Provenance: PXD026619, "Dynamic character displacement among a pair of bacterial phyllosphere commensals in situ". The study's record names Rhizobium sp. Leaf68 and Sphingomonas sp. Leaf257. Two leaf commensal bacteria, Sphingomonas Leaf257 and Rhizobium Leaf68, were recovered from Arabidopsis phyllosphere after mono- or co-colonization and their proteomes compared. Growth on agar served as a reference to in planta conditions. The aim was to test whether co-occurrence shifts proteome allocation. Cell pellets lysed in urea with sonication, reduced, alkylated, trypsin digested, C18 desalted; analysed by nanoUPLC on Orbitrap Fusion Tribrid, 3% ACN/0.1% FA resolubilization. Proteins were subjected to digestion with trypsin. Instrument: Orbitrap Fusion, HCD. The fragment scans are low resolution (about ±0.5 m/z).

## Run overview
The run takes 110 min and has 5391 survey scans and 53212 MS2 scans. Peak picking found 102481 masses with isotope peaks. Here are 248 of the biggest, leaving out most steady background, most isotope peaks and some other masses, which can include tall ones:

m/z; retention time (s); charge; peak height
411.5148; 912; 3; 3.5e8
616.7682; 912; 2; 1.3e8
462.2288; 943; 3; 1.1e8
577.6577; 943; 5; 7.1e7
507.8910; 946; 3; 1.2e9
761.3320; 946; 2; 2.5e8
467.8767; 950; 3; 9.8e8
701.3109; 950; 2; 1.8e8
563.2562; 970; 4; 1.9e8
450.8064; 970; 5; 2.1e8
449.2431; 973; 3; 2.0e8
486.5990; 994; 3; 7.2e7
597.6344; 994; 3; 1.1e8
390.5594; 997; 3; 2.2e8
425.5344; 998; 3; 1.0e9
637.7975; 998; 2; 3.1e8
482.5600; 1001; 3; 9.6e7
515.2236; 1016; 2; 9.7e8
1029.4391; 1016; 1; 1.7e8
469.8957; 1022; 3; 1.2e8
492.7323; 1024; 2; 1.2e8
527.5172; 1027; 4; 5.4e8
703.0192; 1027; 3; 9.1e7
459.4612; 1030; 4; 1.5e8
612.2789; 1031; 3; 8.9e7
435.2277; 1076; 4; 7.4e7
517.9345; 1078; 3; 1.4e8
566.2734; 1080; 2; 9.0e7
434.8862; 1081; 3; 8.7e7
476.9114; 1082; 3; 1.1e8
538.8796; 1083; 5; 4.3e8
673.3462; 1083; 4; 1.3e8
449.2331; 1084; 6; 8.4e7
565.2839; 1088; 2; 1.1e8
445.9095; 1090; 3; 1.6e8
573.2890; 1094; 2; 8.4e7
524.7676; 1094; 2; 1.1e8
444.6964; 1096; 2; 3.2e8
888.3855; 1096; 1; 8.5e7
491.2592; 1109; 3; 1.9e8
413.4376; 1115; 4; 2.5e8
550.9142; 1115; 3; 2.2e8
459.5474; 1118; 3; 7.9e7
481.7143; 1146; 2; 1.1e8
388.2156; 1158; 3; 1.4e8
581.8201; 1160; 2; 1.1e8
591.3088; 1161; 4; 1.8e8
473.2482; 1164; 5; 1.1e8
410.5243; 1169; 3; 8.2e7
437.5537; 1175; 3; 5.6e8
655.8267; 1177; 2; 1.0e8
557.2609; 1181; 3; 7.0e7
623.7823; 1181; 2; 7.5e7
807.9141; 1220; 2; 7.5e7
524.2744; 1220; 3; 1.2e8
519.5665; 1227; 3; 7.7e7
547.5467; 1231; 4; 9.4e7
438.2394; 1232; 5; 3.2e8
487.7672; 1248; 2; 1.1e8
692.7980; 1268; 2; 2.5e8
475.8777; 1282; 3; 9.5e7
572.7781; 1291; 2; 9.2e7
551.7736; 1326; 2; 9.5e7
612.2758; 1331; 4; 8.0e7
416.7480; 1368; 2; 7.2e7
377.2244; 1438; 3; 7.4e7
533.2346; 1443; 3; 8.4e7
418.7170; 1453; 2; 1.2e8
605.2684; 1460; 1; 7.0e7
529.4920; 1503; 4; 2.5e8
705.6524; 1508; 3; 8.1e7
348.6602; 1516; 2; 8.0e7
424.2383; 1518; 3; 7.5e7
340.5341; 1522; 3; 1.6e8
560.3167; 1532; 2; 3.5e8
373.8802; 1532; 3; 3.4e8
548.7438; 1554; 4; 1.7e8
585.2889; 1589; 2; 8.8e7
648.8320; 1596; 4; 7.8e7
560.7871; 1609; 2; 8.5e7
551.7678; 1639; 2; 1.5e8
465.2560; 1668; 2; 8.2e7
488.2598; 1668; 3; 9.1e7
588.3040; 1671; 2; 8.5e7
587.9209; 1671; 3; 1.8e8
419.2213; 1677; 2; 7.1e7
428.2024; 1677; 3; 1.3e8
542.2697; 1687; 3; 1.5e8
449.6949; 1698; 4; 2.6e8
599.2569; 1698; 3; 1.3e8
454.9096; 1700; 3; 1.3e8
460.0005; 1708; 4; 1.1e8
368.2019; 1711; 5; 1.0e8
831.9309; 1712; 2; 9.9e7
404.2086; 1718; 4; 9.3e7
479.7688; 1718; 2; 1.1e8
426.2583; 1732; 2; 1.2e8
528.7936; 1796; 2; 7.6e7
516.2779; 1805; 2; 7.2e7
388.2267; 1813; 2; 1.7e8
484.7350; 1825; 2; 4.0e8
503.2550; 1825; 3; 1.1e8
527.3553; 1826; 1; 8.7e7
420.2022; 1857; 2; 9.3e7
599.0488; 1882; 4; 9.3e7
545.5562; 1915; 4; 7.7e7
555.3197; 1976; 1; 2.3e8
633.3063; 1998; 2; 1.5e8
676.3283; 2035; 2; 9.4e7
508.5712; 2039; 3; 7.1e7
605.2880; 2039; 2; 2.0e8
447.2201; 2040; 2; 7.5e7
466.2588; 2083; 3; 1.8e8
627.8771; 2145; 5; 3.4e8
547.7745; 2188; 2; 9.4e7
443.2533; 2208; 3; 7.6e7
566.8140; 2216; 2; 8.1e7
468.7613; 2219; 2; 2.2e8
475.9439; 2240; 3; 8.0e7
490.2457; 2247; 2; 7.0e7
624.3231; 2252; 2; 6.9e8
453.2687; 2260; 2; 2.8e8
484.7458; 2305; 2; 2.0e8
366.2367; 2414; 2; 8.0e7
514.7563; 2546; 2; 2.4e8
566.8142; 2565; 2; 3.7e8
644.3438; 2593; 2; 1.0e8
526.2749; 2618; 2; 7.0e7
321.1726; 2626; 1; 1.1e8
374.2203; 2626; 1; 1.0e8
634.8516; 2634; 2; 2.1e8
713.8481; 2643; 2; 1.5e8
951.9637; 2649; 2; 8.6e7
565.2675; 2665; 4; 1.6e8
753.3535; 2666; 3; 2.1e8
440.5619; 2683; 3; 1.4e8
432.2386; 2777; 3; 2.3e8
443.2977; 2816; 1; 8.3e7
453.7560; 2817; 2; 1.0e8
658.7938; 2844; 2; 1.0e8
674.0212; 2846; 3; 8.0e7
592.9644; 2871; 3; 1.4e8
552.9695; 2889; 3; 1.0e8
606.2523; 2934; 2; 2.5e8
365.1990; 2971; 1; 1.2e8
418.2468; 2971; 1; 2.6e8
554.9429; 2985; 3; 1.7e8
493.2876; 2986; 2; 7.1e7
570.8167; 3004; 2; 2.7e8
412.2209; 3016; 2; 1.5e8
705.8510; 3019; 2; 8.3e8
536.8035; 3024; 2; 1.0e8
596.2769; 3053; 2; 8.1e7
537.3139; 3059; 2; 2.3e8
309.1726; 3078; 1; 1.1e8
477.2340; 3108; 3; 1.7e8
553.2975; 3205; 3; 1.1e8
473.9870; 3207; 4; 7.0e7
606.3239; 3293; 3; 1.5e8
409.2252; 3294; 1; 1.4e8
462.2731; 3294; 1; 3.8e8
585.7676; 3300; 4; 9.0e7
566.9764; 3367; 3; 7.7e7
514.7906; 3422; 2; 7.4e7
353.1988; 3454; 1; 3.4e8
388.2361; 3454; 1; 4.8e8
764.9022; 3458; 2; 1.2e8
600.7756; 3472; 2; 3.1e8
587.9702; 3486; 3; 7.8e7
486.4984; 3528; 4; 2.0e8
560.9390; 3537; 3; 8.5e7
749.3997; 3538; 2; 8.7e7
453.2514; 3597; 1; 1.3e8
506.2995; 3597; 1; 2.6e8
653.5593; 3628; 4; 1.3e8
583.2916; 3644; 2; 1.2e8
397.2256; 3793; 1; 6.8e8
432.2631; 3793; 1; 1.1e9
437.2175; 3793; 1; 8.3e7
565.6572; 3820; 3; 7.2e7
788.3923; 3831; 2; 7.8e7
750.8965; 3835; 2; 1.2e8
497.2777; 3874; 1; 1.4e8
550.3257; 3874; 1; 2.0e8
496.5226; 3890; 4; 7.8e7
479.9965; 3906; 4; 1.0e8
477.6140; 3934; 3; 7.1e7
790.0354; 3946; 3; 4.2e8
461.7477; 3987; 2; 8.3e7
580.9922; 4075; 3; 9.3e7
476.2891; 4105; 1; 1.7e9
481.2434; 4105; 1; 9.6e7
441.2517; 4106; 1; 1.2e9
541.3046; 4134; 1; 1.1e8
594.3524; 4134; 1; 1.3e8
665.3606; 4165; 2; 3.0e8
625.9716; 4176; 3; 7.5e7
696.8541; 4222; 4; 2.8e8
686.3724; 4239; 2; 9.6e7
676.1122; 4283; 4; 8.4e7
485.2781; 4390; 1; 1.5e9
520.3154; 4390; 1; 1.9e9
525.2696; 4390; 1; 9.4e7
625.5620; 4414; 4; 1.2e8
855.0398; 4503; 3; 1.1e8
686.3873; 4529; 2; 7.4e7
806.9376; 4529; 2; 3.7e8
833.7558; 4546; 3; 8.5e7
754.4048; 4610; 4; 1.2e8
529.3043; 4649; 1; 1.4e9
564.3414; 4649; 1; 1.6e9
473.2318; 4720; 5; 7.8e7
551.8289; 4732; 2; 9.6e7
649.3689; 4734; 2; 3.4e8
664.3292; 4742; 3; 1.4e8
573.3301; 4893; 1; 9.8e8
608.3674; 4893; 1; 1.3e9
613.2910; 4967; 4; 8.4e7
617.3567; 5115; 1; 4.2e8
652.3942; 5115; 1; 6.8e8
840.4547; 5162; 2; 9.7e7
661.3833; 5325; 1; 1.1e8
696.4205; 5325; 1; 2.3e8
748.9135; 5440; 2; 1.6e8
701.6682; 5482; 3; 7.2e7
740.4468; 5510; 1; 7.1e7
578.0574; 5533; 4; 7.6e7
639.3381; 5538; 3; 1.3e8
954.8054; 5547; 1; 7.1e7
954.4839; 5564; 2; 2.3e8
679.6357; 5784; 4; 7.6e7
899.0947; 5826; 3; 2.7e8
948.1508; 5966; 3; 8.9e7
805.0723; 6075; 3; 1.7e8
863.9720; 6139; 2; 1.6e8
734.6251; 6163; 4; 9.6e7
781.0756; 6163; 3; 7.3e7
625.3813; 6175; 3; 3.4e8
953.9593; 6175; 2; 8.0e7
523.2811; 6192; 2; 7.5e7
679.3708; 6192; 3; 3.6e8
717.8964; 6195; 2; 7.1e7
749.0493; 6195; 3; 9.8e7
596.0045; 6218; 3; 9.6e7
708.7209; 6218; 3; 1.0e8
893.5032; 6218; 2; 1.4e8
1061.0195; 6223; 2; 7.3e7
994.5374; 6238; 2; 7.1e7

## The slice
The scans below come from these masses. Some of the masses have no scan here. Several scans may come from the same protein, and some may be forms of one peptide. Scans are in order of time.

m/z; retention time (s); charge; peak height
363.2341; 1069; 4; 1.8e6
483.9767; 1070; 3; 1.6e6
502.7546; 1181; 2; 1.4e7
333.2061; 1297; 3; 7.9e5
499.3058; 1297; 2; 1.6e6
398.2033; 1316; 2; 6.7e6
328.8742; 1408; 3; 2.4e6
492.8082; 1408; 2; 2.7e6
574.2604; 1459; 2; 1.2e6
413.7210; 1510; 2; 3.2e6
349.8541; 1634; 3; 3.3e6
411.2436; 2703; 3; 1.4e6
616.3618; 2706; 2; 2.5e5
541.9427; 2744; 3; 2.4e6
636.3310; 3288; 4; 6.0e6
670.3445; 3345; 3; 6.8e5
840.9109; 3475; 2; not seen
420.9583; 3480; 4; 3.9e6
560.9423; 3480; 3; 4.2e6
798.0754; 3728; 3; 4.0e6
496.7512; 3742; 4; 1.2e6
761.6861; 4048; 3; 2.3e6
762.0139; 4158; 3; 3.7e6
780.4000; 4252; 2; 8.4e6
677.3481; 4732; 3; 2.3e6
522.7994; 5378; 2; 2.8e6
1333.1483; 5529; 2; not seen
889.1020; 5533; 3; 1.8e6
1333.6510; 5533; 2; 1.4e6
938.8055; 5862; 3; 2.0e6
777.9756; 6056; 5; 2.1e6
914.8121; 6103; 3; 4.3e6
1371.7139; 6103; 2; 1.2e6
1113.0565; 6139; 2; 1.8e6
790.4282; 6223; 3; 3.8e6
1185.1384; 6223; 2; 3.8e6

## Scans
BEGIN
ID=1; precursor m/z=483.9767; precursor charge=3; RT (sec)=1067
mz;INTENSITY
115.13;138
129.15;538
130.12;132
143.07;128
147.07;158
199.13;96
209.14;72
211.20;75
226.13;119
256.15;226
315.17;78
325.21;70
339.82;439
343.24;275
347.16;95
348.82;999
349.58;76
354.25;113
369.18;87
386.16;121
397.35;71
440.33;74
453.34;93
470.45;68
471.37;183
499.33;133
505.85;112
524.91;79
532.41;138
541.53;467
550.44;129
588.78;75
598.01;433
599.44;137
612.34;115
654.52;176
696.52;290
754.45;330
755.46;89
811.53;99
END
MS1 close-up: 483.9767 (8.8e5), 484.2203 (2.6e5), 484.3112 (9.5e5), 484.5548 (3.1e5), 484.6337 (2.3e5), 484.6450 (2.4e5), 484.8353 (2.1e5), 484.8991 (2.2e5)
Fragment matches:
y6(2+): 348.82
y1-H2O: 129.15
y10(2+): 541.53
y11(2+): 598.01
b8: 754.45
y6: 696.52
y3: 343.24
b3: 256.15
y4: 471.37
y12(2+): 654.52
y1: 147.07
a2: 115.13
y10-H2O(2+): 532.41
y5: 599.44
b2: 143.07
y9(2+): 505.85
y7: 811.53
y4-H2O: 453.34
b8 iso1: 755.46
b5: 440.33
y7-H2O(2+): 397.35
y3-H2O: 325.21
y8(2+): 470.45
Plausible peptides:
1) AAILAAKDPKKPVK (almost certain, 99%)

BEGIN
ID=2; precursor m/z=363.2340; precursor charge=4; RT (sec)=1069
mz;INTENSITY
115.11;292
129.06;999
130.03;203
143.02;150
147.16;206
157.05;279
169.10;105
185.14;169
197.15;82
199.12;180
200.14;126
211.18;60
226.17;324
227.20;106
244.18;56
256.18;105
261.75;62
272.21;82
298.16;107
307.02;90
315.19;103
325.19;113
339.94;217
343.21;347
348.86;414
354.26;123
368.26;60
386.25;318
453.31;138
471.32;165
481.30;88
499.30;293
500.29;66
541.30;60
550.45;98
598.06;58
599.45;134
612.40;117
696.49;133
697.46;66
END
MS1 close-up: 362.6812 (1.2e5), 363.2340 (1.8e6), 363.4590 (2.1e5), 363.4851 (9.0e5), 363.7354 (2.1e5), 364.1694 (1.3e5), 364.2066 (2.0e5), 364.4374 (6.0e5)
The same neutral mass as scan 1, in a different charge state and at about the same time. The peaks in common include scan 1's y1, y3, y4, y5, y6, y6(2+), y10(2+) and y11(2+).
Fragment matches:
y1-H2O or b3(2+): 129.06
y6(2+): 348.86
y3: 343.21
a2: 115.11
y1: 147.16
y4: 471.32
b2: 143.02
y4-H2O: 453.31
y5: 599.45
y6: 696.49
y3-H2O: 325.19
b3: 256.18
b10-H2O(2+): 481.30
y6 iso1: 697.46
y10(2+): 541.30
y11(2+): 598.06
Plausible peptides:
1) AAILAAKDPKKPVK (almost certain, 99%)

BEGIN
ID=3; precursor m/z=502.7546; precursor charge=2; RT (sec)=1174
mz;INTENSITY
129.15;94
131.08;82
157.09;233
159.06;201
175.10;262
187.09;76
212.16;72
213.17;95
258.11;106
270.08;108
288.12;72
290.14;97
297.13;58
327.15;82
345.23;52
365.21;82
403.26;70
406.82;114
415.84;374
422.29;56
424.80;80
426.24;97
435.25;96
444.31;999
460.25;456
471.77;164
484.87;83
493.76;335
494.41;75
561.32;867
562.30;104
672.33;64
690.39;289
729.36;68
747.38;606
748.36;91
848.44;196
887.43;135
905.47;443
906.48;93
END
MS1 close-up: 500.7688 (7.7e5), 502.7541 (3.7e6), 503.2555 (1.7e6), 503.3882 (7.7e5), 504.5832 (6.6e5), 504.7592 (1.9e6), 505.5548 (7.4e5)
Fragment matches:
b5: 444.31
y5: 561.32
y7: 747.38
y4: 460.25
y9: 905.47
y8-H2O(2+): 415.84
precursor-H2O(2+): 493.76
y6: 690.39
y1: 175.10
b2: 157.09
y8: 848.44
y9-H2O: 887.43
b3: 258.11
y5 iso1: 562.30
y2: 290.14
b5-H2O: 426.24
a2: 129.15
y9 iso1: 906.48
y7 iso1: 748.36
y7-H2O(2+): 365.21
y8(2+): 424.80
y3: 403.26
y7-H2O: 729.36
y6-H2O: 672.33
b4-H2O: 297.13
Plausible peptides:
1) VGTGETGLDR (almost certain, 99%)

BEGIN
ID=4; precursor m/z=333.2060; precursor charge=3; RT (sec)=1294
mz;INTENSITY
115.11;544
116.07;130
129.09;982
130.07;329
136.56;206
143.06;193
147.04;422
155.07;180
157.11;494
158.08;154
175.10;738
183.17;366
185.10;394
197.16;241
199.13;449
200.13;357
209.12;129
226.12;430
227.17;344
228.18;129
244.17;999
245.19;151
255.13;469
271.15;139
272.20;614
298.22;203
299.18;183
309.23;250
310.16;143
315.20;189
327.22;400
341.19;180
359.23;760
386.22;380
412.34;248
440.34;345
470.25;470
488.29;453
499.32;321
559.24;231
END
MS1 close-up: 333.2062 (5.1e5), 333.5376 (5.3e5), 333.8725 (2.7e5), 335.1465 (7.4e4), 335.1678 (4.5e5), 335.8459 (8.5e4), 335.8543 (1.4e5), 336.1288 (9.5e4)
Against scan 2, this peptide measures about 452.31 Da lighter. Recurring here: that scan's b2 and y1. Shifted by that mass, divided by the ion's charge: that scan's y6 to 244.17 (y2 here), y10(2+) to 315.20 (y6(2+) here).
Fragment matches:
y2: 244.17
y3: 359.23
a2: 115.11
y1: 147.04
precursor-H2O(3+): 327.22
b5: 440.34
b2: 143.06
y6(2+): 315.20
y3-H2O or a4: 341.19
Plausible peptides:
1) AAILAAKDPK (highly likely, 95%)

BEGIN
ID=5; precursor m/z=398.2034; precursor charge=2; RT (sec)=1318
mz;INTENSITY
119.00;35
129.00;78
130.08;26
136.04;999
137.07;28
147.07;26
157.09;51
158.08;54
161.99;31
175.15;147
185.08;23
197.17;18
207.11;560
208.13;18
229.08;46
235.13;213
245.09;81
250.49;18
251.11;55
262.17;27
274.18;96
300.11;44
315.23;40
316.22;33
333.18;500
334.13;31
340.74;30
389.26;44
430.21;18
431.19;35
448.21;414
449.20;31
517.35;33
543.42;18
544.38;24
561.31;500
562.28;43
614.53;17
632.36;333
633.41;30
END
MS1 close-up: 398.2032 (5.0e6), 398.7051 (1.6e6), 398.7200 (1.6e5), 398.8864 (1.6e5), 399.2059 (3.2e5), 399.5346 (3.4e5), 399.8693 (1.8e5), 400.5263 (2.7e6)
Fragment matches:
a2: 207.11
y3: 333.18
y5: 561.31
y4: 448.21
y6: 632.36
b2: 235.13
y1: 175.15
y2-NH3: 245.09
y1-NH3: 158.08
y1-H2O: 157.09
precursor-H2O(2+): 389.26
y5 iso1: 562.28
y3-H2O: 315.23
y4-NH3: 431.19
y4 iso1: 449.20
y6 iso1: 633.41
y2: 262.17
y5-NH3: 544.38
y4-H2O: 430.21
Plausible peptides:
1) YAIDASR (almost certain, 98%)

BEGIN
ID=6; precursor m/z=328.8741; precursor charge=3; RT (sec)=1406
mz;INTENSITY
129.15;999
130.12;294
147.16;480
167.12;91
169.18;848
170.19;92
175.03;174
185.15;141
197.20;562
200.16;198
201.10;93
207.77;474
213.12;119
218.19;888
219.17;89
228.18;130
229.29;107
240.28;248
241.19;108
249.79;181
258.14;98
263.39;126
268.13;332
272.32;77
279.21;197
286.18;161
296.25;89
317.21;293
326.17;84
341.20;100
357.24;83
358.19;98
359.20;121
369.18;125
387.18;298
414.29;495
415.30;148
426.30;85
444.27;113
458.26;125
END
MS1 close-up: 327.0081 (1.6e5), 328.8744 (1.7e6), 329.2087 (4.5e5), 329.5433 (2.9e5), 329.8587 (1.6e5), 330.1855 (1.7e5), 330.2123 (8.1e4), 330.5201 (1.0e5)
Fragment matches:
y1-H2O: 129.15
y2: 218.19
y4: 414.29
y1: 147.16
y4(2+): 207.77
y3: 317.21
a2 or y2-H2O: 200.16
b5(2+): 286.18
y4 iso1: 415.30
b2: 228.18
b4: 458.26
b3: 357.24
Plausible peptides:
1) VKETIPVAK (almost certain, 98%)

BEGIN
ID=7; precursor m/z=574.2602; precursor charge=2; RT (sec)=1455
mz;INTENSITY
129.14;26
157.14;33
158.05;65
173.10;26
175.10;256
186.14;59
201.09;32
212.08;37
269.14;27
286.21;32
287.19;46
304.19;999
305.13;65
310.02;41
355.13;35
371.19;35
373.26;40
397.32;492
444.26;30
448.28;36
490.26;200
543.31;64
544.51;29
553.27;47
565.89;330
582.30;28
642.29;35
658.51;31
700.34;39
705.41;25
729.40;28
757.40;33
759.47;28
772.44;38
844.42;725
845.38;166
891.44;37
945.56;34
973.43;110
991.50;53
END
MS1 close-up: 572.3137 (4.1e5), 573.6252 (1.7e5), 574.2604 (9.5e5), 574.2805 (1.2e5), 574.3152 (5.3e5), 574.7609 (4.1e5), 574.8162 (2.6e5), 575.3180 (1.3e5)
Fragment matches: nothing assigned
Plausible peptides: no peptide assigned

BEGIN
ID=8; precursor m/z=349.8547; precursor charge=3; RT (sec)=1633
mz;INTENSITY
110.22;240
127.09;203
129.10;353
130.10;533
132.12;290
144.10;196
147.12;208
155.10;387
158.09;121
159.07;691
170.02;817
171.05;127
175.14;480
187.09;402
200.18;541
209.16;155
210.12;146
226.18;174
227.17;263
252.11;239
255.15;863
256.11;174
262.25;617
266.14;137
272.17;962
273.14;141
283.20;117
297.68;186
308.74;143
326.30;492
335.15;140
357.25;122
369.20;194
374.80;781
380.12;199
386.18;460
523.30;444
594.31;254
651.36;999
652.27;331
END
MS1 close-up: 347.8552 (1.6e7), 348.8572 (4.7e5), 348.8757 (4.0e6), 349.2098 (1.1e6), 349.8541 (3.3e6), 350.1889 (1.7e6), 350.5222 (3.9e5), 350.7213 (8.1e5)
Fragment matches:
y6: 651.36
y2: 272.17
y7(2+): 374.80
imm. W: 159.07
y4(2+): 262.25
y6(2+): 326.30
y1: 175.14
y3: 386.18
y4: 523.30
y6 iso1: 652.27
y5: 594.31
imm. H: 110.22
a3 or y3-NH3: 369.20
y5(2+): 297.68
y1-NH3: 158.09
Plausible peptides:
1) WLPGAHNPR (almost certain, 99%)

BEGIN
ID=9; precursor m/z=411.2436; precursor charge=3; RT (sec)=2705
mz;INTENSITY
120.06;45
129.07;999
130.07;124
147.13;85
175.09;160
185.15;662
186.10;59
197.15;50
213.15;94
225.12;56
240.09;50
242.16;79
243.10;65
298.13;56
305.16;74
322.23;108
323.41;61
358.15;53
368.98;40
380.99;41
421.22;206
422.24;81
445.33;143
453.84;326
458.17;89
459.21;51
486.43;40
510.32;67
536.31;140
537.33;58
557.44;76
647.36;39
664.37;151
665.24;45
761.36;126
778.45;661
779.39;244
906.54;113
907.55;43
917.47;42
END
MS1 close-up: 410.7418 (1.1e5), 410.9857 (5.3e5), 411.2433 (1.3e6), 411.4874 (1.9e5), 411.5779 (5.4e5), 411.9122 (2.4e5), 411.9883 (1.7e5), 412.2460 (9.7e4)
Fragment matches:
a2: 185.15
y6: 778.45
y7(2+): 453.84
y6 iso1: 779.39
y3: 421.22
y1: 175.09
y5: 664.37
y4: 536.31
y6-NH3: 761.36
y7: 906.54
y2: 322.23
b2: 213.15
y3 iso1: 422.24
y2-NH3: 305.16
y8(2+): 510.32
y4 iso1: 537.33
imm. F: 120.06
y5 iso1: 665.24
y7 iso1: 907.55
y5-NH3: 647.36
Plausible peptides:
1) LVIKNQDVFR (almost certain, 99%)

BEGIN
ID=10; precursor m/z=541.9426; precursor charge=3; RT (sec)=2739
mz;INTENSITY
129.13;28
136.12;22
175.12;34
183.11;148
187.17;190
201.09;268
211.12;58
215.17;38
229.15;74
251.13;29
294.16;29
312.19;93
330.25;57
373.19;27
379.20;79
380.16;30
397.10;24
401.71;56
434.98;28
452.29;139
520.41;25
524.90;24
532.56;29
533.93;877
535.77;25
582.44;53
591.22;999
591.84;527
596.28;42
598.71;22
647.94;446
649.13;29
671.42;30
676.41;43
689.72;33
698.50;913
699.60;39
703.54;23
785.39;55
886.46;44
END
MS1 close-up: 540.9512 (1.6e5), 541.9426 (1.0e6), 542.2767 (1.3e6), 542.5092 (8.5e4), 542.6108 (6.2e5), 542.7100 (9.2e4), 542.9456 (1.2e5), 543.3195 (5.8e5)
Fragment matches:
y4 or y10(2+): 591.22
y12(2+): 698.50
y9(2+): 533.93
y11(2+): 647.94
a2: 201.09
y8(2+): 452.29
b3-H2O: 312.19
b2: 229.15
b2-H2O: 211.12
b3: 330.25
y7(2+): 401.71
y1: 175.12
y5-NH3: 671.42
y6(2+): 373.19
imm. Y: 136.12
Plausible peptides:
1) EVTIDYTGGPRYPR (almost certain, 99%)

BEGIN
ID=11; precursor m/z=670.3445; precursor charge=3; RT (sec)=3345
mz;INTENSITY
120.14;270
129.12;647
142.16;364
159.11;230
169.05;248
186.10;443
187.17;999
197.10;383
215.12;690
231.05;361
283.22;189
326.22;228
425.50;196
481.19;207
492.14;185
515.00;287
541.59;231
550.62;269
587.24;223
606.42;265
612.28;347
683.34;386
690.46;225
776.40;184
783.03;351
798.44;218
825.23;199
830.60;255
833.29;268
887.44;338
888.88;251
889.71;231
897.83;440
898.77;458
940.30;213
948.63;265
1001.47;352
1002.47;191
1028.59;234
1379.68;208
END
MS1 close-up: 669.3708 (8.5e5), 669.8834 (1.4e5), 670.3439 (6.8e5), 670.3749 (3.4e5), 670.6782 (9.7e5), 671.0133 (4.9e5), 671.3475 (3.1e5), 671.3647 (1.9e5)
Fragment matches:
a2: 187.17
b2: 215.12
y1-H2O: 129.12
y17(2+): 897.83
y6: 683.34
b2-H2O: 197.10
y9: 1001.47
y15(2+): 783.03
y5: 612.28
y8: 887.44
imm. F: 120.14
y16(2+): 833.29
y11(2+): 606.42
y18(2+): 948.63
y7: 830.60
y17-H2O(2+): 888.88
b3-H2O: 326.22
y13(2+) or b14-H2O(2+): 690.46
b8: 798.44
y13: 1379.68
y4: 481.19
y9 iso1: 1002.47
Plausible peptides:
1) ITETGKPAPINGFAMNGYK (almost certain, 99%)

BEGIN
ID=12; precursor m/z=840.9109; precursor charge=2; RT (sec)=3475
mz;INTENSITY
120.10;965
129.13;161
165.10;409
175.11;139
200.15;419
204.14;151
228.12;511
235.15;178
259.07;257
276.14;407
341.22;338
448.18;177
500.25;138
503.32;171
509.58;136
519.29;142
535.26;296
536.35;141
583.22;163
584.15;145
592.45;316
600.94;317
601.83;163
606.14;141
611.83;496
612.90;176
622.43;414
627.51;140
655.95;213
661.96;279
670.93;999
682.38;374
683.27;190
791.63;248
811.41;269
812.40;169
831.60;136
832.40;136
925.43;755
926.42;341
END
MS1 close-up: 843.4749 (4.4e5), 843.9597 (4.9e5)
Fragment matches:
y11(2+): 670.93
imm. F: 120.10
b2: 228.12
a2: 200.15
y10(2+): 622.43
b3: 341.22
y5: 592.45
y11-H2O(2+): 661.96
y1-H2O: 129.13
y2: 204.14
Plausible peptides:
1) NLLPHEFTHSWDGK (highly likely, 90%)

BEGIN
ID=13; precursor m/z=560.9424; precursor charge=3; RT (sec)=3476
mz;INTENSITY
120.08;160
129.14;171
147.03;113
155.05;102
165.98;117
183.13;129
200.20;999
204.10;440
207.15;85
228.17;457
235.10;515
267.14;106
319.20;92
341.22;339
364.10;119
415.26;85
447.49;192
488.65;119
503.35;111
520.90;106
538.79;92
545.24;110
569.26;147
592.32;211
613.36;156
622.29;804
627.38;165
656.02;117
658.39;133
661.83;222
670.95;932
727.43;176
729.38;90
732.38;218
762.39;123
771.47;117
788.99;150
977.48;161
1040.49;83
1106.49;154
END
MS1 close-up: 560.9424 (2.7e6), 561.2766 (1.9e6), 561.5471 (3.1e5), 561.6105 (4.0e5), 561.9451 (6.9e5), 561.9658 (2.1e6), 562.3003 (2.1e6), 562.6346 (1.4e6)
The same neutral mass as scan 12, at another charge and at about the same time. The peaks in common include scan 12's b2, b3, y2, y5, y10(2+) and y11(2+).
Fragment matches:
a2: 200.20
y11(2+): 670.95
y10(2+): 622.29
b2: 228.17
y2: 204.10
b3: 341.22
y11-H2O(2+): 661.83
y5: 592.32
y12(2+): 727.43
y1-H2O: 129.14
y8: 977.48
imm. F: 120.08
y10-H2O(2+): 613.36
y9: 1106.49
y1: 147.03
y3: 319.20
y6: 729.38
Plausible peptides:
1) NLLPHEFTHSWDGK (almost certain, 99%)

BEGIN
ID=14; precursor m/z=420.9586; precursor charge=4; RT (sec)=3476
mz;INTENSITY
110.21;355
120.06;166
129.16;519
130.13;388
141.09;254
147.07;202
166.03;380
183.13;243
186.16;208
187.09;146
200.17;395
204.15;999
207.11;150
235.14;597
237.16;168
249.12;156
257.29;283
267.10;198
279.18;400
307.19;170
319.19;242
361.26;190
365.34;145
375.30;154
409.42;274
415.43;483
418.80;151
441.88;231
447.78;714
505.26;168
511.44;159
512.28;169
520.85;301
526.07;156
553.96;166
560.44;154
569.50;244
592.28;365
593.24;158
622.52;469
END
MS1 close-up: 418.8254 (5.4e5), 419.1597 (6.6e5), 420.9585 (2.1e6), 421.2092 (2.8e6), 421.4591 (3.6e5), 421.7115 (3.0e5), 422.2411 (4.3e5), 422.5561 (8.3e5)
The same neutral mass as scan 13, in a different charge state and at about the same time. Shared peaks include that scan's y1, y2, y3, y5 and y10(2+).
Fragment matches:
y2: 204.15
y11(3+): 447.78
y1-H2O: 129.16
y10(3+) or y7(2+): 415.43
y10(2+): 622.52
a2: 200.17
y5: 592.28
imm. H: 110.21
y3: 319.19
y2-H2O: 186.16
y1: 147.07
y4: 505.26
imm. F: 120.06
y9(2+): 553.96
y5 iso1: 593.24
y6(2+): 365.34
Plausible peptides:
1) NLLPHEFTHSWDGK (almost certain, 99%)

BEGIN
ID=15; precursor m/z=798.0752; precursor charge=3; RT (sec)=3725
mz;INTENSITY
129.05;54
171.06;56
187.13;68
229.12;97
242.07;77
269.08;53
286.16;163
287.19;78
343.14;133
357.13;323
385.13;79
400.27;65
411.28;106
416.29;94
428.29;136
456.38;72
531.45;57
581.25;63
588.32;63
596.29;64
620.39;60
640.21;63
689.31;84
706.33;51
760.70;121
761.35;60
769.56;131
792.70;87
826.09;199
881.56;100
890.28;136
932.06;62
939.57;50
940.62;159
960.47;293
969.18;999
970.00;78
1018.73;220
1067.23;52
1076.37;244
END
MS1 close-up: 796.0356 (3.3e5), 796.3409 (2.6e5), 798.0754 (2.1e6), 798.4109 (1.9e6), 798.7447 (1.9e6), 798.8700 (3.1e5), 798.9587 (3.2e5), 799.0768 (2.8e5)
Fragment matches: nothing assigned
Plausible peptides: no confident match

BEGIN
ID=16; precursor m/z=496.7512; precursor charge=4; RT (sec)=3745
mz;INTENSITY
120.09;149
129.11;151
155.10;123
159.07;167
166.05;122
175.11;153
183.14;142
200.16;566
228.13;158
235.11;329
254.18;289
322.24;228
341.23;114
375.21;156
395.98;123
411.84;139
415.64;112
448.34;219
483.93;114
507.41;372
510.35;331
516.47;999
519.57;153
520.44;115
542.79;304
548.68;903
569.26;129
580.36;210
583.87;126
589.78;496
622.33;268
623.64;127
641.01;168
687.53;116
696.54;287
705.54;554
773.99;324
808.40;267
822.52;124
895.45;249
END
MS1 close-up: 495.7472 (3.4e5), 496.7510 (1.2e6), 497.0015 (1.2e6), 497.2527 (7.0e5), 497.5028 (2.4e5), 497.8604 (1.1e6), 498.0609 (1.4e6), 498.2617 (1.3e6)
Compared with scan 12, this peptide measures about 303.17 Da heavier. The peaks in common include that scan's b2 and b3. Shifted by that mass, divided by the ion's charge: that scan's y2 to 507.41 (y4 here), y5 to 895.45 (y7 here), y10(2+) to 773.99 (y12(2+) here), y11(2+) to 822.52 (y13(2+) here).
Fragment matches:
y12(3+) or y8(2+): 516.47
y13(3+): 548.68
a2: 200.16
y11(2+): 705.54
y4: 507.41
y12(2+): 773.99
y4(2+): 254.18
y5: 622.33
y6: 808.40
y7: 895.45
y2: 322.24
y7(2+): 448.34
y10(2+): 641.01
imm. W: 159.07
b2: 228.13
y1: 175.11
imm. F: 120.09
y13(2+): 822.52
b3: 341.23
Plausible peptides:
1) NLLPHEFTHSWDGKFR (almost certain, 99%)

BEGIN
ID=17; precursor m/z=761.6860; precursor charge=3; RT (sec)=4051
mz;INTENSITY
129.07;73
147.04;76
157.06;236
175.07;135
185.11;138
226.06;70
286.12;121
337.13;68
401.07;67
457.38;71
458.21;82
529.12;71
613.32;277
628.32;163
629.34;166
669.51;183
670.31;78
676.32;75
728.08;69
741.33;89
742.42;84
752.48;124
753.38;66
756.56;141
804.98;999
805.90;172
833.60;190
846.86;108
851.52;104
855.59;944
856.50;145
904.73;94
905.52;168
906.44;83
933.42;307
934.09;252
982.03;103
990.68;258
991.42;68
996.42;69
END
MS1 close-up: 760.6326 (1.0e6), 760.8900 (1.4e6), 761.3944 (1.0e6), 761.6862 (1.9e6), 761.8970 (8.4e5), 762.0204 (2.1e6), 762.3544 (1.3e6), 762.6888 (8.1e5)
Fragment matches:
y14(2+): 804.98
y15(2+): 855.59
y17(2+): 933.42
y6: 613.32
y18(2+): 990.68
b2-H2O or y1-H2O: 157.06
y13(2+): 756.56
y1 or b2: 175.07
b3-H2O: 286.12
y16(2+): 904.73
b5-NH3 or y8(2+): 458.21
a2: 147.04
b13-H2O(2+): 676.32
y12(2+): 728.08
b4-NH3: 401.07
Plausible peptides:
1) SSENGVTPGYFTEWDAGPGRR (almost certain, 99%)

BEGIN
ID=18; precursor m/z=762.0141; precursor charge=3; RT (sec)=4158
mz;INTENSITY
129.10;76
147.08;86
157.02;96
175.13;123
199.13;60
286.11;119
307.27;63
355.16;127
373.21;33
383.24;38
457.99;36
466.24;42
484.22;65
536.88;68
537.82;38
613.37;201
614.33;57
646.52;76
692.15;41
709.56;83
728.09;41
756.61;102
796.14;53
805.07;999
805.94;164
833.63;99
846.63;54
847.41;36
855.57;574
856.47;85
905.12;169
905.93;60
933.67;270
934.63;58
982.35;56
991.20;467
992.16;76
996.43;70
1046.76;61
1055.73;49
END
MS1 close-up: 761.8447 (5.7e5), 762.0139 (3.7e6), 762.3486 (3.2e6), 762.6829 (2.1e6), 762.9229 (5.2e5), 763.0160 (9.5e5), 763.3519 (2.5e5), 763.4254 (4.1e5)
Against scan 17, the neutral mass is about 0.98 Da heavier. Recurring here: that scan's y6, y12(2+), y13(2+), y14(2+), y15(2+), y16(2+) and y17(2+).
Fragment matches:
y14(2+): 805.07
y15(2+): 855.57
y18(2+): 991.20
y17(2+): 933.67
y6: 613.37
y16(2+): 905.12
y1 or b2: 175.13
b3-H2O: 286.11
y13(2+): 756.61
b2-H2O or y1-H2O: 157.02
a2: 147.08
y11(2+): 646.52
y6(2+): 307.27
y6 iso1: 614.33
y12(2+): 728.09
Plausible peptides:
1) SSEN[+0.9840]GVTPGYFTEWDAGPGRR (highly likely, 90%)

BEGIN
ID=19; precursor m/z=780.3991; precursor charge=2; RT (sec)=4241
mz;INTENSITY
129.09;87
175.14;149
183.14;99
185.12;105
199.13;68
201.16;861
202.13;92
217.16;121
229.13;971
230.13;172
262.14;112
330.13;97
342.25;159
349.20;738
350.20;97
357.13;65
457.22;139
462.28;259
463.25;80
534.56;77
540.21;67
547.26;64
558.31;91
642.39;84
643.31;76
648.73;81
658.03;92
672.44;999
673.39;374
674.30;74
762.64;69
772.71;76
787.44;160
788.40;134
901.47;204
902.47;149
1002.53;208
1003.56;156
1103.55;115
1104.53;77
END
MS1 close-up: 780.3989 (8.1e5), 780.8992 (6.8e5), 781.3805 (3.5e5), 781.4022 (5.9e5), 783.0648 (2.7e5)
Fragment matches:
y6: 672.44
b2: 229.13
a2: 201.16
y3: 349.20
y6 iso1: 673.39
y4: 462.28
y9: 1002.53
y8: 901.47
y7: 787.44
b3: 342.25
y9 iso1: 1003.56
y1: 175.14
y8 iso1: 902.47
b4: 457.22
y10: 1103.55
y2: 262.14
y3 iso1: 350.20
b5: 558.31
y4 iso1: 463.25
y10 iso1: 1104.53
b5-H2O: 540.21
Plausible peptides:
1) DLLDTTNDPIISSR (almost certain, 99%)

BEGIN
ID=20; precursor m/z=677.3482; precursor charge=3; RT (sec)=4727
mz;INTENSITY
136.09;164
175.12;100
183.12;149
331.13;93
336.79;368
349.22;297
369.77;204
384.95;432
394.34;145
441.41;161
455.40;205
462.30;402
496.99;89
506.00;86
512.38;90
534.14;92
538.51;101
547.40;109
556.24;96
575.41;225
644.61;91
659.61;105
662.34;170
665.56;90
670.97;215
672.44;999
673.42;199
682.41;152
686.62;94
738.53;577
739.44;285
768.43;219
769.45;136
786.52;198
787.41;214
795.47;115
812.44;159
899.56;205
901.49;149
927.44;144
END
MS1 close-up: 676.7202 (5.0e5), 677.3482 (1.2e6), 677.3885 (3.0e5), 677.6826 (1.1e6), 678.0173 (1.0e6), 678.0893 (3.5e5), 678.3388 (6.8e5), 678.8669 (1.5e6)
Relative to scan 19, this peptide measures about 470.24 Da heavier. Shared peaks include scan 19's y1, y3, y4, y6, y7 and y8. Shifted by that mass: that scan's b3 to 812.44 (b6 here), b4 to 927.44 (b7 here).
Fragment matches:
y6: 672.44
y4: 462.30
y6(2+): 336.79
y3: 349.22
y5: 575.41
b11-H2O(2+): 670.97
y7: 787.41
y6 iso1: 673.42
b6: 812.44
b5-NH3: 682.41
y8: 901.49
y7(2+): 394.34
b7: 927.44
b6-NH3: 795.47
y1: 175.12
b8-H2O(2+): 506.00
Plausible peptides:
1) QWRDLLDTTNDPIISSR (almost certain, 99%)

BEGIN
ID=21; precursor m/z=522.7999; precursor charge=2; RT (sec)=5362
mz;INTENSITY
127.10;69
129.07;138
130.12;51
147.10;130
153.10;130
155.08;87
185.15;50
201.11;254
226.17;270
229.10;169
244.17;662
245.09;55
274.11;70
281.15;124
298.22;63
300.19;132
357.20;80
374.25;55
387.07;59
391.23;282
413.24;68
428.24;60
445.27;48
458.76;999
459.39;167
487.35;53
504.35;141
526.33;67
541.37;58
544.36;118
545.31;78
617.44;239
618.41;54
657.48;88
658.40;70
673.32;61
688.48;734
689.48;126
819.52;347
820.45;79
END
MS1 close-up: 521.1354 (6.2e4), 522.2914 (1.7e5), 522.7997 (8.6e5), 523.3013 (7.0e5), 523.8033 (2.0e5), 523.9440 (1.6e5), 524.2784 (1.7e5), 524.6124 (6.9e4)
Fragment matches:
y8(2+): 458.76
y6: 688.48
y2: 244.17
y7: 819.52
y3: 391.23
b3: 226.17
y5: 617.44
y4: 504.35
b2: 129.07
y1: 147.10
y6 iso1: 689.48
b4: 357.20
y7 iso1: 820.45
b5: 428.24
b6: 541.37
y3-NH3: 374.25
y5 iso1: 618.41
Plausible peptides:
1) AGPMALLFPK (almost certain, 99%)

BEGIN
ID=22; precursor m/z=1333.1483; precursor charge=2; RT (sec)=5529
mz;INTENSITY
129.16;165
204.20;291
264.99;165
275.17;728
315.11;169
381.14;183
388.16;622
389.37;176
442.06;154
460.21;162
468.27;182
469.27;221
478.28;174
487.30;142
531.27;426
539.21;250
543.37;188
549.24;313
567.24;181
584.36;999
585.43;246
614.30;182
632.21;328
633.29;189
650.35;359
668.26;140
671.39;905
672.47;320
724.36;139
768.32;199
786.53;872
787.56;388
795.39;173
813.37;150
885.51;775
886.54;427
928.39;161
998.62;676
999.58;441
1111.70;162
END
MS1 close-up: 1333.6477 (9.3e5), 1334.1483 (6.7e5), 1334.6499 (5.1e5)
Fragment matches:
y6: 584.36
y7: 671.39
y8: 786.53
y9: 885.51
y3: 275.17
y10: 998.62
y4: 388.16
y10 iso1: 999.58
y9 iso1: 886.54
y8 iso1: 787.56
b7-H2O: 650.35
y7 iso1: 672.47
b6-H2O: 549.24
y2: 204.20
a6: 539.21
y6 iso1: 585.43
y5-H2O: 469.27
b6: 567.24
y1-H2O: 129.16
y11: 1111.70
b9-H2O: 928.39
b8-H2O: 813.37
y5: 487.30
b7: 668.26
Plausible peptides:
1) ASGSTYTYDTTNYEILVDSPVLAGK (almost certain, 99%)

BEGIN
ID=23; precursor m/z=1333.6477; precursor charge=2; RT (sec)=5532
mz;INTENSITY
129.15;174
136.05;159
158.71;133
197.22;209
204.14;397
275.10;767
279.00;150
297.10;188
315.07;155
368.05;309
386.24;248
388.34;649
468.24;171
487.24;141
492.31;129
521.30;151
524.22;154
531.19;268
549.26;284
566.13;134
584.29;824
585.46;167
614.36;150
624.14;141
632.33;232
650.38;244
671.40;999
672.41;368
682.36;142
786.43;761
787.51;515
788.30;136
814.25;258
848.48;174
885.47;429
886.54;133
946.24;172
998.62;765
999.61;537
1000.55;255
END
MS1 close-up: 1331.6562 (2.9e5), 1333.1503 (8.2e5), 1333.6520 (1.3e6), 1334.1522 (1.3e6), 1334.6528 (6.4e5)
Fragment matches:
y7: 671.40
y6: 584.29
y3: 275.10
y10: 998.62
y8: 786.43
y4: 388.34
y10 iso1: 999.61
y9: 885.47
y2: 204.14
y7 iso1: 672.41
b6-H2O: 549.26
b5-H2O: 386.24
b7-H2O: 650.38
y1-H2O: 129.15
b9: 946.24
y6 iso1: 585.46
imm. Y: 136.05
y5: 487.24
y9 iso1: 886.54
Plausible peptides:
1) ASGSTYTYDTTNYEILVDSPVLAGK selected as M+1 (highly likely, 95%)

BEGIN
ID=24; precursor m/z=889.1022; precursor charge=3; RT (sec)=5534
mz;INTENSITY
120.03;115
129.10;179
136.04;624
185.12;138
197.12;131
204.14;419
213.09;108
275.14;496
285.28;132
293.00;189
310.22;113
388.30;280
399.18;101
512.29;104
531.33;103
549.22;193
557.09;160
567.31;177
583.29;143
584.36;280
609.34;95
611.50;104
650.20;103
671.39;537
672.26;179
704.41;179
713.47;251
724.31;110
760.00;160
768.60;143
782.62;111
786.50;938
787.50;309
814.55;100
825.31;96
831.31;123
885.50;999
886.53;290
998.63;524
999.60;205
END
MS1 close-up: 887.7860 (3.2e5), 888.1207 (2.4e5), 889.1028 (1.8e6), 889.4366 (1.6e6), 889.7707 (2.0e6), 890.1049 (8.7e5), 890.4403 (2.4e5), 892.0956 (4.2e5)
Same neutral mass as scan 22, at another charge and at about the same time. The peaks in common include that scan's y2, y3, y4, y6, y7, y8, y9 and y10.
Fragment matches:
y9: 885.50
y8: 786.50
imm. Y: 136.04
y7: 671.39
y10: 998.63
y3: 275.14
y2: 204.14
y8 iso1: 787.50
y9 iso1: 886.53
y6: 584.36
y4: 388.30
b13(2+): 713.47
b6-H2O: 549.22
y6(2+): 293.00
y7 iso1: 672.26
y1-H2O: 129.10
b13-H2O(2+): 704.41
b6: 567.31
b8: 831.31
b7-H2O: 650.20
b15-H2O(2+): 825.31
Plausible peptides:
1) ASGSTYTYDTTNYEILVDSPVLAGK (highly likely, 90%)

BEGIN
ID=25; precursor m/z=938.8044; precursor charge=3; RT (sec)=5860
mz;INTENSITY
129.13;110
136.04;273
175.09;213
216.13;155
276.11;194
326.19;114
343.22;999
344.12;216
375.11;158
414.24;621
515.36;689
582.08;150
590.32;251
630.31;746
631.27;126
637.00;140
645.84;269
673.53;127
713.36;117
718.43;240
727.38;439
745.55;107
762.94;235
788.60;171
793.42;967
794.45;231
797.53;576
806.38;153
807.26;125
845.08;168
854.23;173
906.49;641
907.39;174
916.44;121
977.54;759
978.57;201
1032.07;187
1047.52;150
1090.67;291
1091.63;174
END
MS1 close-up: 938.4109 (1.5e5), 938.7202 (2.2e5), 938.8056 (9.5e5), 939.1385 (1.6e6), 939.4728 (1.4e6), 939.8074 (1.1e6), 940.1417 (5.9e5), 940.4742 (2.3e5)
Fragment matches:
y3: 343.22
y7: 793.42
y9: 977.54
y6: 630.31
y5: 515.36
y8: 906.49
y4: 414.24
b15-H2O(2+): 797.53
b13(2+): 727.38
y10: 1090.67
imm. Y: 136.04
b12(2+) or y12(2+): 645.84
b6: 590.32
b7 or b13-H2O(2+): 718.43
y14(2+) or b14(2+): 762.94
y7 iso1: 794.45
y1: 175.09
y9 iso1: 978.57
b3: 276.11
y8 iso1: 907.39
y10 iso1: 1091.63
b4: 375.11
b15(2+): 806.38
b11(2+): 582.08
b10: 1047.52
y6 iso1: 631.27
b9-H2O: 916.44
y3-NH3: 326.19
Plausible peptides:
1) SGMVSKQDTLDQYASILALYDTAPAR (almost certain, 99%)

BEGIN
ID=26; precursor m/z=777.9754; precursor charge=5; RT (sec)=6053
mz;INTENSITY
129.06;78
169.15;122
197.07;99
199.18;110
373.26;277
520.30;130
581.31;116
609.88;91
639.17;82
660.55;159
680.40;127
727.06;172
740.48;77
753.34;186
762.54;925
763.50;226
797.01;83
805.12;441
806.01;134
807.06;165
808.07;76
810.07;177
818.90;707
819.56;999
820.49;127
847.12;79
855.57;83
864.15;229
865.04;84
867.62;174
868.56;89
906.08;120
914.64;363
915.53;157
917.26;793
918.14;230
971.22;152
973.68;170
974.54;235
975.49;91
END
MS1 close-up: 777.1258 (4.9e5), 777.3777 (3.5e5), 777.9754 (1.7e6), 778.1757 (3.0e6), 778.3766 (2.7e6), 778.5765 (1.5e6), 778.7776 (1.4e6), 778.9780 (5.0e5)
Fragment matches:
b15(2+): 762.54
b18(2+): 917.26
b16(2+): 818.90
y15(2+): 914.64
y3: 373.26
y8: 974.54
y14(2+): 864.15
b17(2+): 867.62
y12(2+): 727.06
b19(2+): 973.68
y13(2+): 807.06
b13(2+): 660.55
y16(2+): 971.22
y4: 520.30
b7: 680.40
b6: 581.31
y8 iso1: 975.49
b12(2+): 609.88
Plausible peptides:
1) AGSDHLVSAWGHTFGLPVLITNC[+57.0215]SNNYGPYHFPEK (almost certain, 99%)

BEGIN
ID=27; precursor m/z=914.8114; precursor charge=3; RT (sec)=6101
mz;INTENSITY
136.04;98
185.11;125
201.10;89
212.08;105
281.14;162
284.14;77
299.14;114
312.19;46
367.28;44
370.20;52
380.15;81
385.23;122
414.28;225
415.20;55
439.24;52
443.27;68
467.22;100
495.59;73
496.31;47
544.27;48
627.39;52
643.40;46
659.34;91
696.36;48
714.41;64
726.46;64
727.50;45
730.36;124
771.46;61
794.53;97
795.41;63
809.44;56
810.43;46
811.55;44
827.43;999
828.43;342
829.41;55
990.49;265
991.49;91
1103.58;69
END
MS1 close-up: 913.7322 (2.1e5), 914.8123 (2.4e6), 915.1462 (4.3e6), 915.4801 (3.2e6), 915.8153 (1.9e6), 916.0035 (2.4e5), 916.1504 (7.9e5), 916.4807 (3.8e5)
Fragment matches:
y7: 827.43
y7 iso1: 828.43
y8: 990.49
y7(2+) or b8(2+): 414.28
b2: 185.11
y6: 730.36
b4: 385.23
imm. Y: 136.04
y14(2+): 794.53
y5: 659.34
y8 iso1: 991.49
b3: 284.14
y9: 1103.58
b7: 714.41
y3: 439.24
b7-H2O: 696.36
b4-H2O: 367.28
Plausible peptides:
1) IAVTPTMISLQPNSVSLYPAGYYTR (almost certain, 99%)

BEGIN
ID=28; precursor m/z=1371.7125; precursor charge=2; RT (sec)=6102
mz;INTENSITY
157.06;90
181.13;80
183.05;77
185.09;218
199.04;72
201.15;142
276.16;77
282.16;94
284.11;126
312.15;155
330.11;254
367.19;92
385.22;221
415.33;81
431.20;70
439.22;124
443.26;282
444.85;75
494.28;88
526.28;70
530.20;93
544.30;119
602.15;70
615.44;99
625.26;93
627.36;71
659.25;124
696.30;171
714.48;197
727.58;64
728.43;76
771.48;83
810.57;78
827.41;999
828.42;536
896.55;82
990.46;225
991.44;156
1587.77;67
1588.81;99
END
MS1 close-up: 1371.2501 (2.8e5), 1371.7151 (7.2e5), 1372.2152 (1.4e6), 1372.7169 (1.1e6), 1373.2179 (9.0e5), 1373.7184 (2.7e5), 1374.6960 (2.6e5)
The same neutral mass as scan 27, in a different charge state and at about the same time. The peaks in common include that scan's b2, b3, b4, b7, y3, y5 and y8.
Fragment matches:
y7 or b8: 827.41
y8: 990.46
b4: 385.22
b2: 185.09
b7: 714.48
b7-H2O: 696.30
y8 iso1: 991.44
b3: 284.11
y3: 439.22
y5: 659.25
b4-H2O: 367.19
y1-H2O or a2: 157.06
b9-H2O: 896.55
y2: 276.16
y4: 602.15
y14: 1587.77
Plausible peptides:
1) IAVTPTMISLQPNSVSLYPAGYYTR (highly likely, 90%)

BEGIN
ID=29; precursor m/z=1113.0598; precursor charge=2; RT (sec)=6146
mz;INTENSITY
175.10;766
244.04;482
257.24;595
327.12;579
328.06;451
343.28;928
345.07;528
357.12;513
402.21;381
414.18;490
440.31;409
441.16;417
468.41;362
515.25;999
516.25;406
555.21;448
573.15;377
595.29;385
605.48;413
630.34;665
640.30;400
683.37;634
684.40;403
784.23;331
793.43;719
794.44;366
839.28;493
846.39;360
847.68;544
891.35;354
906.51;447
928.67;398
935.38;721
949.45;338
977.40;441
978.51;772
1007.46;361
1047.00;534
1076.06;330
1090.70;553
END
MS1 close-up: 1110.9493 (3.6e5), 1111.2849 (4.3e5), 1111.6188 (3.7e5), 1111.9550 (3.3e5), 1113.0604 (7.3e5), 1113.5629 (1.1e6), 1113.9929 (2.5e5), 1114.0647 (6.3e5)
Against scan 25, this peptide measures about 589.29 Da lighter. Recurring here: that scan's y3, y4, y5, y6, y7, y8, y9 and y10.
Fragment matches:
y5: 515.25
y3: 343.28
y1: 175.10
b8: 935.38
y7: 793.43
y6: 630.34
b3-H2O: 327.12
y10: 1090.70
b3: 345.07
y4: 414.18
b2: 244.04
b5-H2O: 555.21
y8: 906.51
y9: 977.40
b4-NH3: 441.16
y5 iso1: 516.25
b5: 573.15
y7 iso1: 794.44
b7-H2O: 846.39
Plausible peptides:
1) QDTLDQYASILALYDTAPAR (almost certain, 99%)

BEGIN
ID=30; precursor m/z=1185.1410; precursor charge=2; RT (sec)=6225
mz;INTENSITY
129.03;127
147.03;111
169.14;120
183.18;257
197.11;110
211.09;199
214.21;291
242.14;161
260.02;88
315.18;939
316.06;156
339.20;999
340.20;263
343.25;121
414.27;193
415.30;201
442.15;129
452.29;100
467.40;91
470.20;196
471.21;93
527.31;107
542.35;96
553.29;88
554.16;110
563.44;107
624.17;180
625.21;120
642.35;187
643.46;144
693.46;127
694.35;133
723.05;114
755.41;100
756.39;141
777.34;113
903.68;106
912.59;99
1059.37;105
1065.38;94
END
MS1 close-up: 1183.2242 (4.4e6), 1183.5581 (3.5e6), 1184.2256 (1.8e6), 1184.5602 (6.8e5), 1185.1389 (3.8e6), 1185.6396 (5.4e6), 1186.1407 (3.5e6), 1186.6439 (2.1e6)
Fragment matches:
b3: 339.20
y3: 315.18
a2: 214.21
y4: 414.27
b2: 242.14
b6-NH3: 694.35
y1-H2O: 129.03
b6-H2O: 693.46
y1: 147.03
b4: 452.29
y6: 542.35
Plausible peptides:
1) QIPIQMTAIFPTGWTAAGAVPAK (highly likely, 90%)

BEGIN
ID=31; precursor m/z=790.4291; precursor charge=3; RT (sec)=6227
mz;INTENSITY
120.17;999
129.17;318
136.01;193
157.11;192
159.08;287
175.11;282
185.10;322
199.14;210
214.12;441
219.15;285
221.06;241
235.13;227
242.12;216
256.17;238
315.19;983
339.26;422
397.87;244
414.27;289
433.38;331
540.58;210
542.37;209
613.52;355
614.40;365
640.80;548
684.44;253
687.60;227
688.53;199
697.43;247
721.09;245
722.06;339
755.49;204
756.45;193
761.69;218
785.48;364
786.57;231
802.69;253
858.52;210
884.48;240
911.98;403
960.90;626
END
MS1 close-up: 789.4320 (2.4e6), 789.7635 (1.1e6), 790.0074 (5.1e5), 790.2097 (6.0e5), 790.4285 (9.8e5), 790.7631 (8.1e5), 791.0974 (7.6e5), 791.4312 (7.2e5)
Same neutral mass as scan 30, at another charge and at about the same time. Shared peaks include scan 30's b2, b3, y3, y4 and y6.
Fragment matches:
imm. F: 120.17
y3: 315.19
a2: 214.12
b3: 339.26
y9: 785.48
y7: 613.52
y1-H2O: 129.17
y4: 414.27
imm. W: 159.08
y8: 684.44
y9 iso1: 786.57
y14(2+): 687.60
b2: 242.12
y6: 542.37
Plausible peptides:
1) QIPIQMTAIFPTGWTAAGAVPAK (highly likely, 90%)

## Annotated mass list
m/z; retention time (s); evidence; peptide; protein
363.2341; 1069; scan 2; AAILAAKDPKKPVK; Peptidase M61 (A0ABU5LV56)
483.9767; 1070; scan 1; AAILAAKDPKKPVK; Peptidase M61 (A0ABU5LV56)
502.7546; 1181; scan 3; VGTGETGLDR; Peptidase M61 (A0ABU5LV56)
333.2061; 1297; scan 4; AAILAAKDPK; Peptidase M61 (A0ABU5LV56)
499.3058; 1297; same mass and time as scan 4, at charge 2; AAILAAKDPK; Peptidase M61 (A0ABU5LV56)
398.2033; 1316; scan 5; YAIDASR; dTDP-glucose 4,6-dehydratase (A0A147J4P0)
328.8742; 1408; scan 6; VKETIPVAK; a variant or close relative of Peptidase M61 (A0ABU5LV56)
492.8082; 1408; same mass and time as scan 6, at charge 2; VKETIPVAK; a variant or close relative of Peptidase M61 (A0ABU5LV56)
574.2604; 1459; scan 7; unknown; -
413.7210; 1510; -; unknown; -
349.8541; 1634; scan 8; WLPGAHNPR; Peptidase M61 (A0ABU5LV56)
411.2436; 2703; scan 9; LVIKNQDVFR; Peptidase M61 (A0ABU5LV56)
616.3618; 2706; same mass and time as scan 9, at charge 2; LVIKNQDVFR; Peptidase M61 (A0ABU5LV56)
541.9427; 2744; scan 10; EVTIDYTGGPRYPR; Peptidase M61 (A0ABU5LV56)
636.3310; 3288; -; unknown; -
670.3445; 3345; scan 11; ITETGKPAPINGFAMNGYK; a variant or close relative of Peptidase M61 (A0ABU5LV56)
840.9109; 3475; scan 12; NLLPHEFTHSWDGK; Peptidase M61 (A0ABU5LV56)
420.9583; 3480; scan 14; NLLPHEFTHSWDGK; Peptidase M61 (A0ABU5LV56)
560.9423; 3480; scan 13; NLLPHEFTHSWDGK; Peptidase M61 (A0ABU5LV56)
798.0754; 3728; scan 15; unknown; -
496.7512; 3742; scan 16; NLLPHEFTHSWDGKFR; Peptidase M61 (A0ABU5LV56)
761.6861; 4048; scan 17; SSENGVTPGYFTEWDAGPGRR; a variant or close relative of Peptidase M61 (A0ABU5LV56)
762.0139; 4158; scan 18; SSEN[+0.9840]GVTPGYFTEWDAGPGRR; a variant or close relative of Peptidase M61 (A0ABU5LV56)
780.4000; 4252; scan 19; DLLDTTNDPIISSR; Peptidase M61 (A0ABU5LV56)
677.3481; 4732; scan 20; QWRDLLDTTNDPIISSR; Peptidase M61 (A0ABU5LV56)
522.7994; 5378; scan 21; AGPMALLFPK; Peptidase M61 (A0ABU5LV56)
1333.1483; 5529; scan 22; ASGSTYTYDTTNYEILVDSPVLAGK; Peptidase M61 (A0ABU5LV56)
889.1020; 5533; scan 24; ASGSTYTYDTTNYEILVDSPVLAGK; Peptidase M61 (A0ABU5LV56)
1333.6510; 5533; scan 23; ASGSTYTYDTTNYEILVDSPVLAGK selected as M+1; Peptidase M61 (A0ABU5LV56)
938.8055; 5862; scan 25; SGMVSKQDTLDQYASILALYDTAPAR; a variant or close relative of Peptidase M61 (A0ABU5LV56)
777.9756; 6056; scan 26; AGSDHLVSAWGHTFGLPVLITNC[+57.0215]SNNYGPYHFPEK; dTDP-glucose 4,6-dehydratase (A0A147J4P0)
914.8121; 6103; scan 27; IAVTPTMISLQPNSVSLYPAGYYTR; Peptidase M61 (A0ABU5LV56)
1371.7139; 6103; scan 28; IAVTPTMISLQPNSVSLYPAGYYTR; Peptidase M61 (A0ABU5LV56)
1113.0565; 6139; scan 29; QDTLDQYASILALYDTAPAR; a variant or close relative of Peptidase M61 (A0ABU5LV56)
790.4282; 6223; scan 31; QIPIQMTAIFPTGWTAAGAVPAK; Peptidase M61 (A0ABU5LV56)
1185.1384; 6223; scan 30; QIPIQMTAIFPTGWTAAGAVPAK; Peptidase M61 (A0ABU5LV56)

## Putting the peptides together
- Scans 1, 2, 3, 4, 6, 8, 9, 10, 11, 12, 13, 14, 16, 17, 18, 19, 20, 21, 22, 23, 24, 25, 27, 28, 29, 30 and 31: 19 peptides of Peptidase M61 (N4G62_17410, A0ABU5LV56, Sphingomonas sanguinis) or of its close relatives.
- Scans 5 and 26: 2 peptides of dTDP-glucose 4,6-dehydratase (NS258_16405, A0A147J4P0, Sphingomonas sanguinis). These scans cover residues 163-197 and 297-303 of its 350 residues.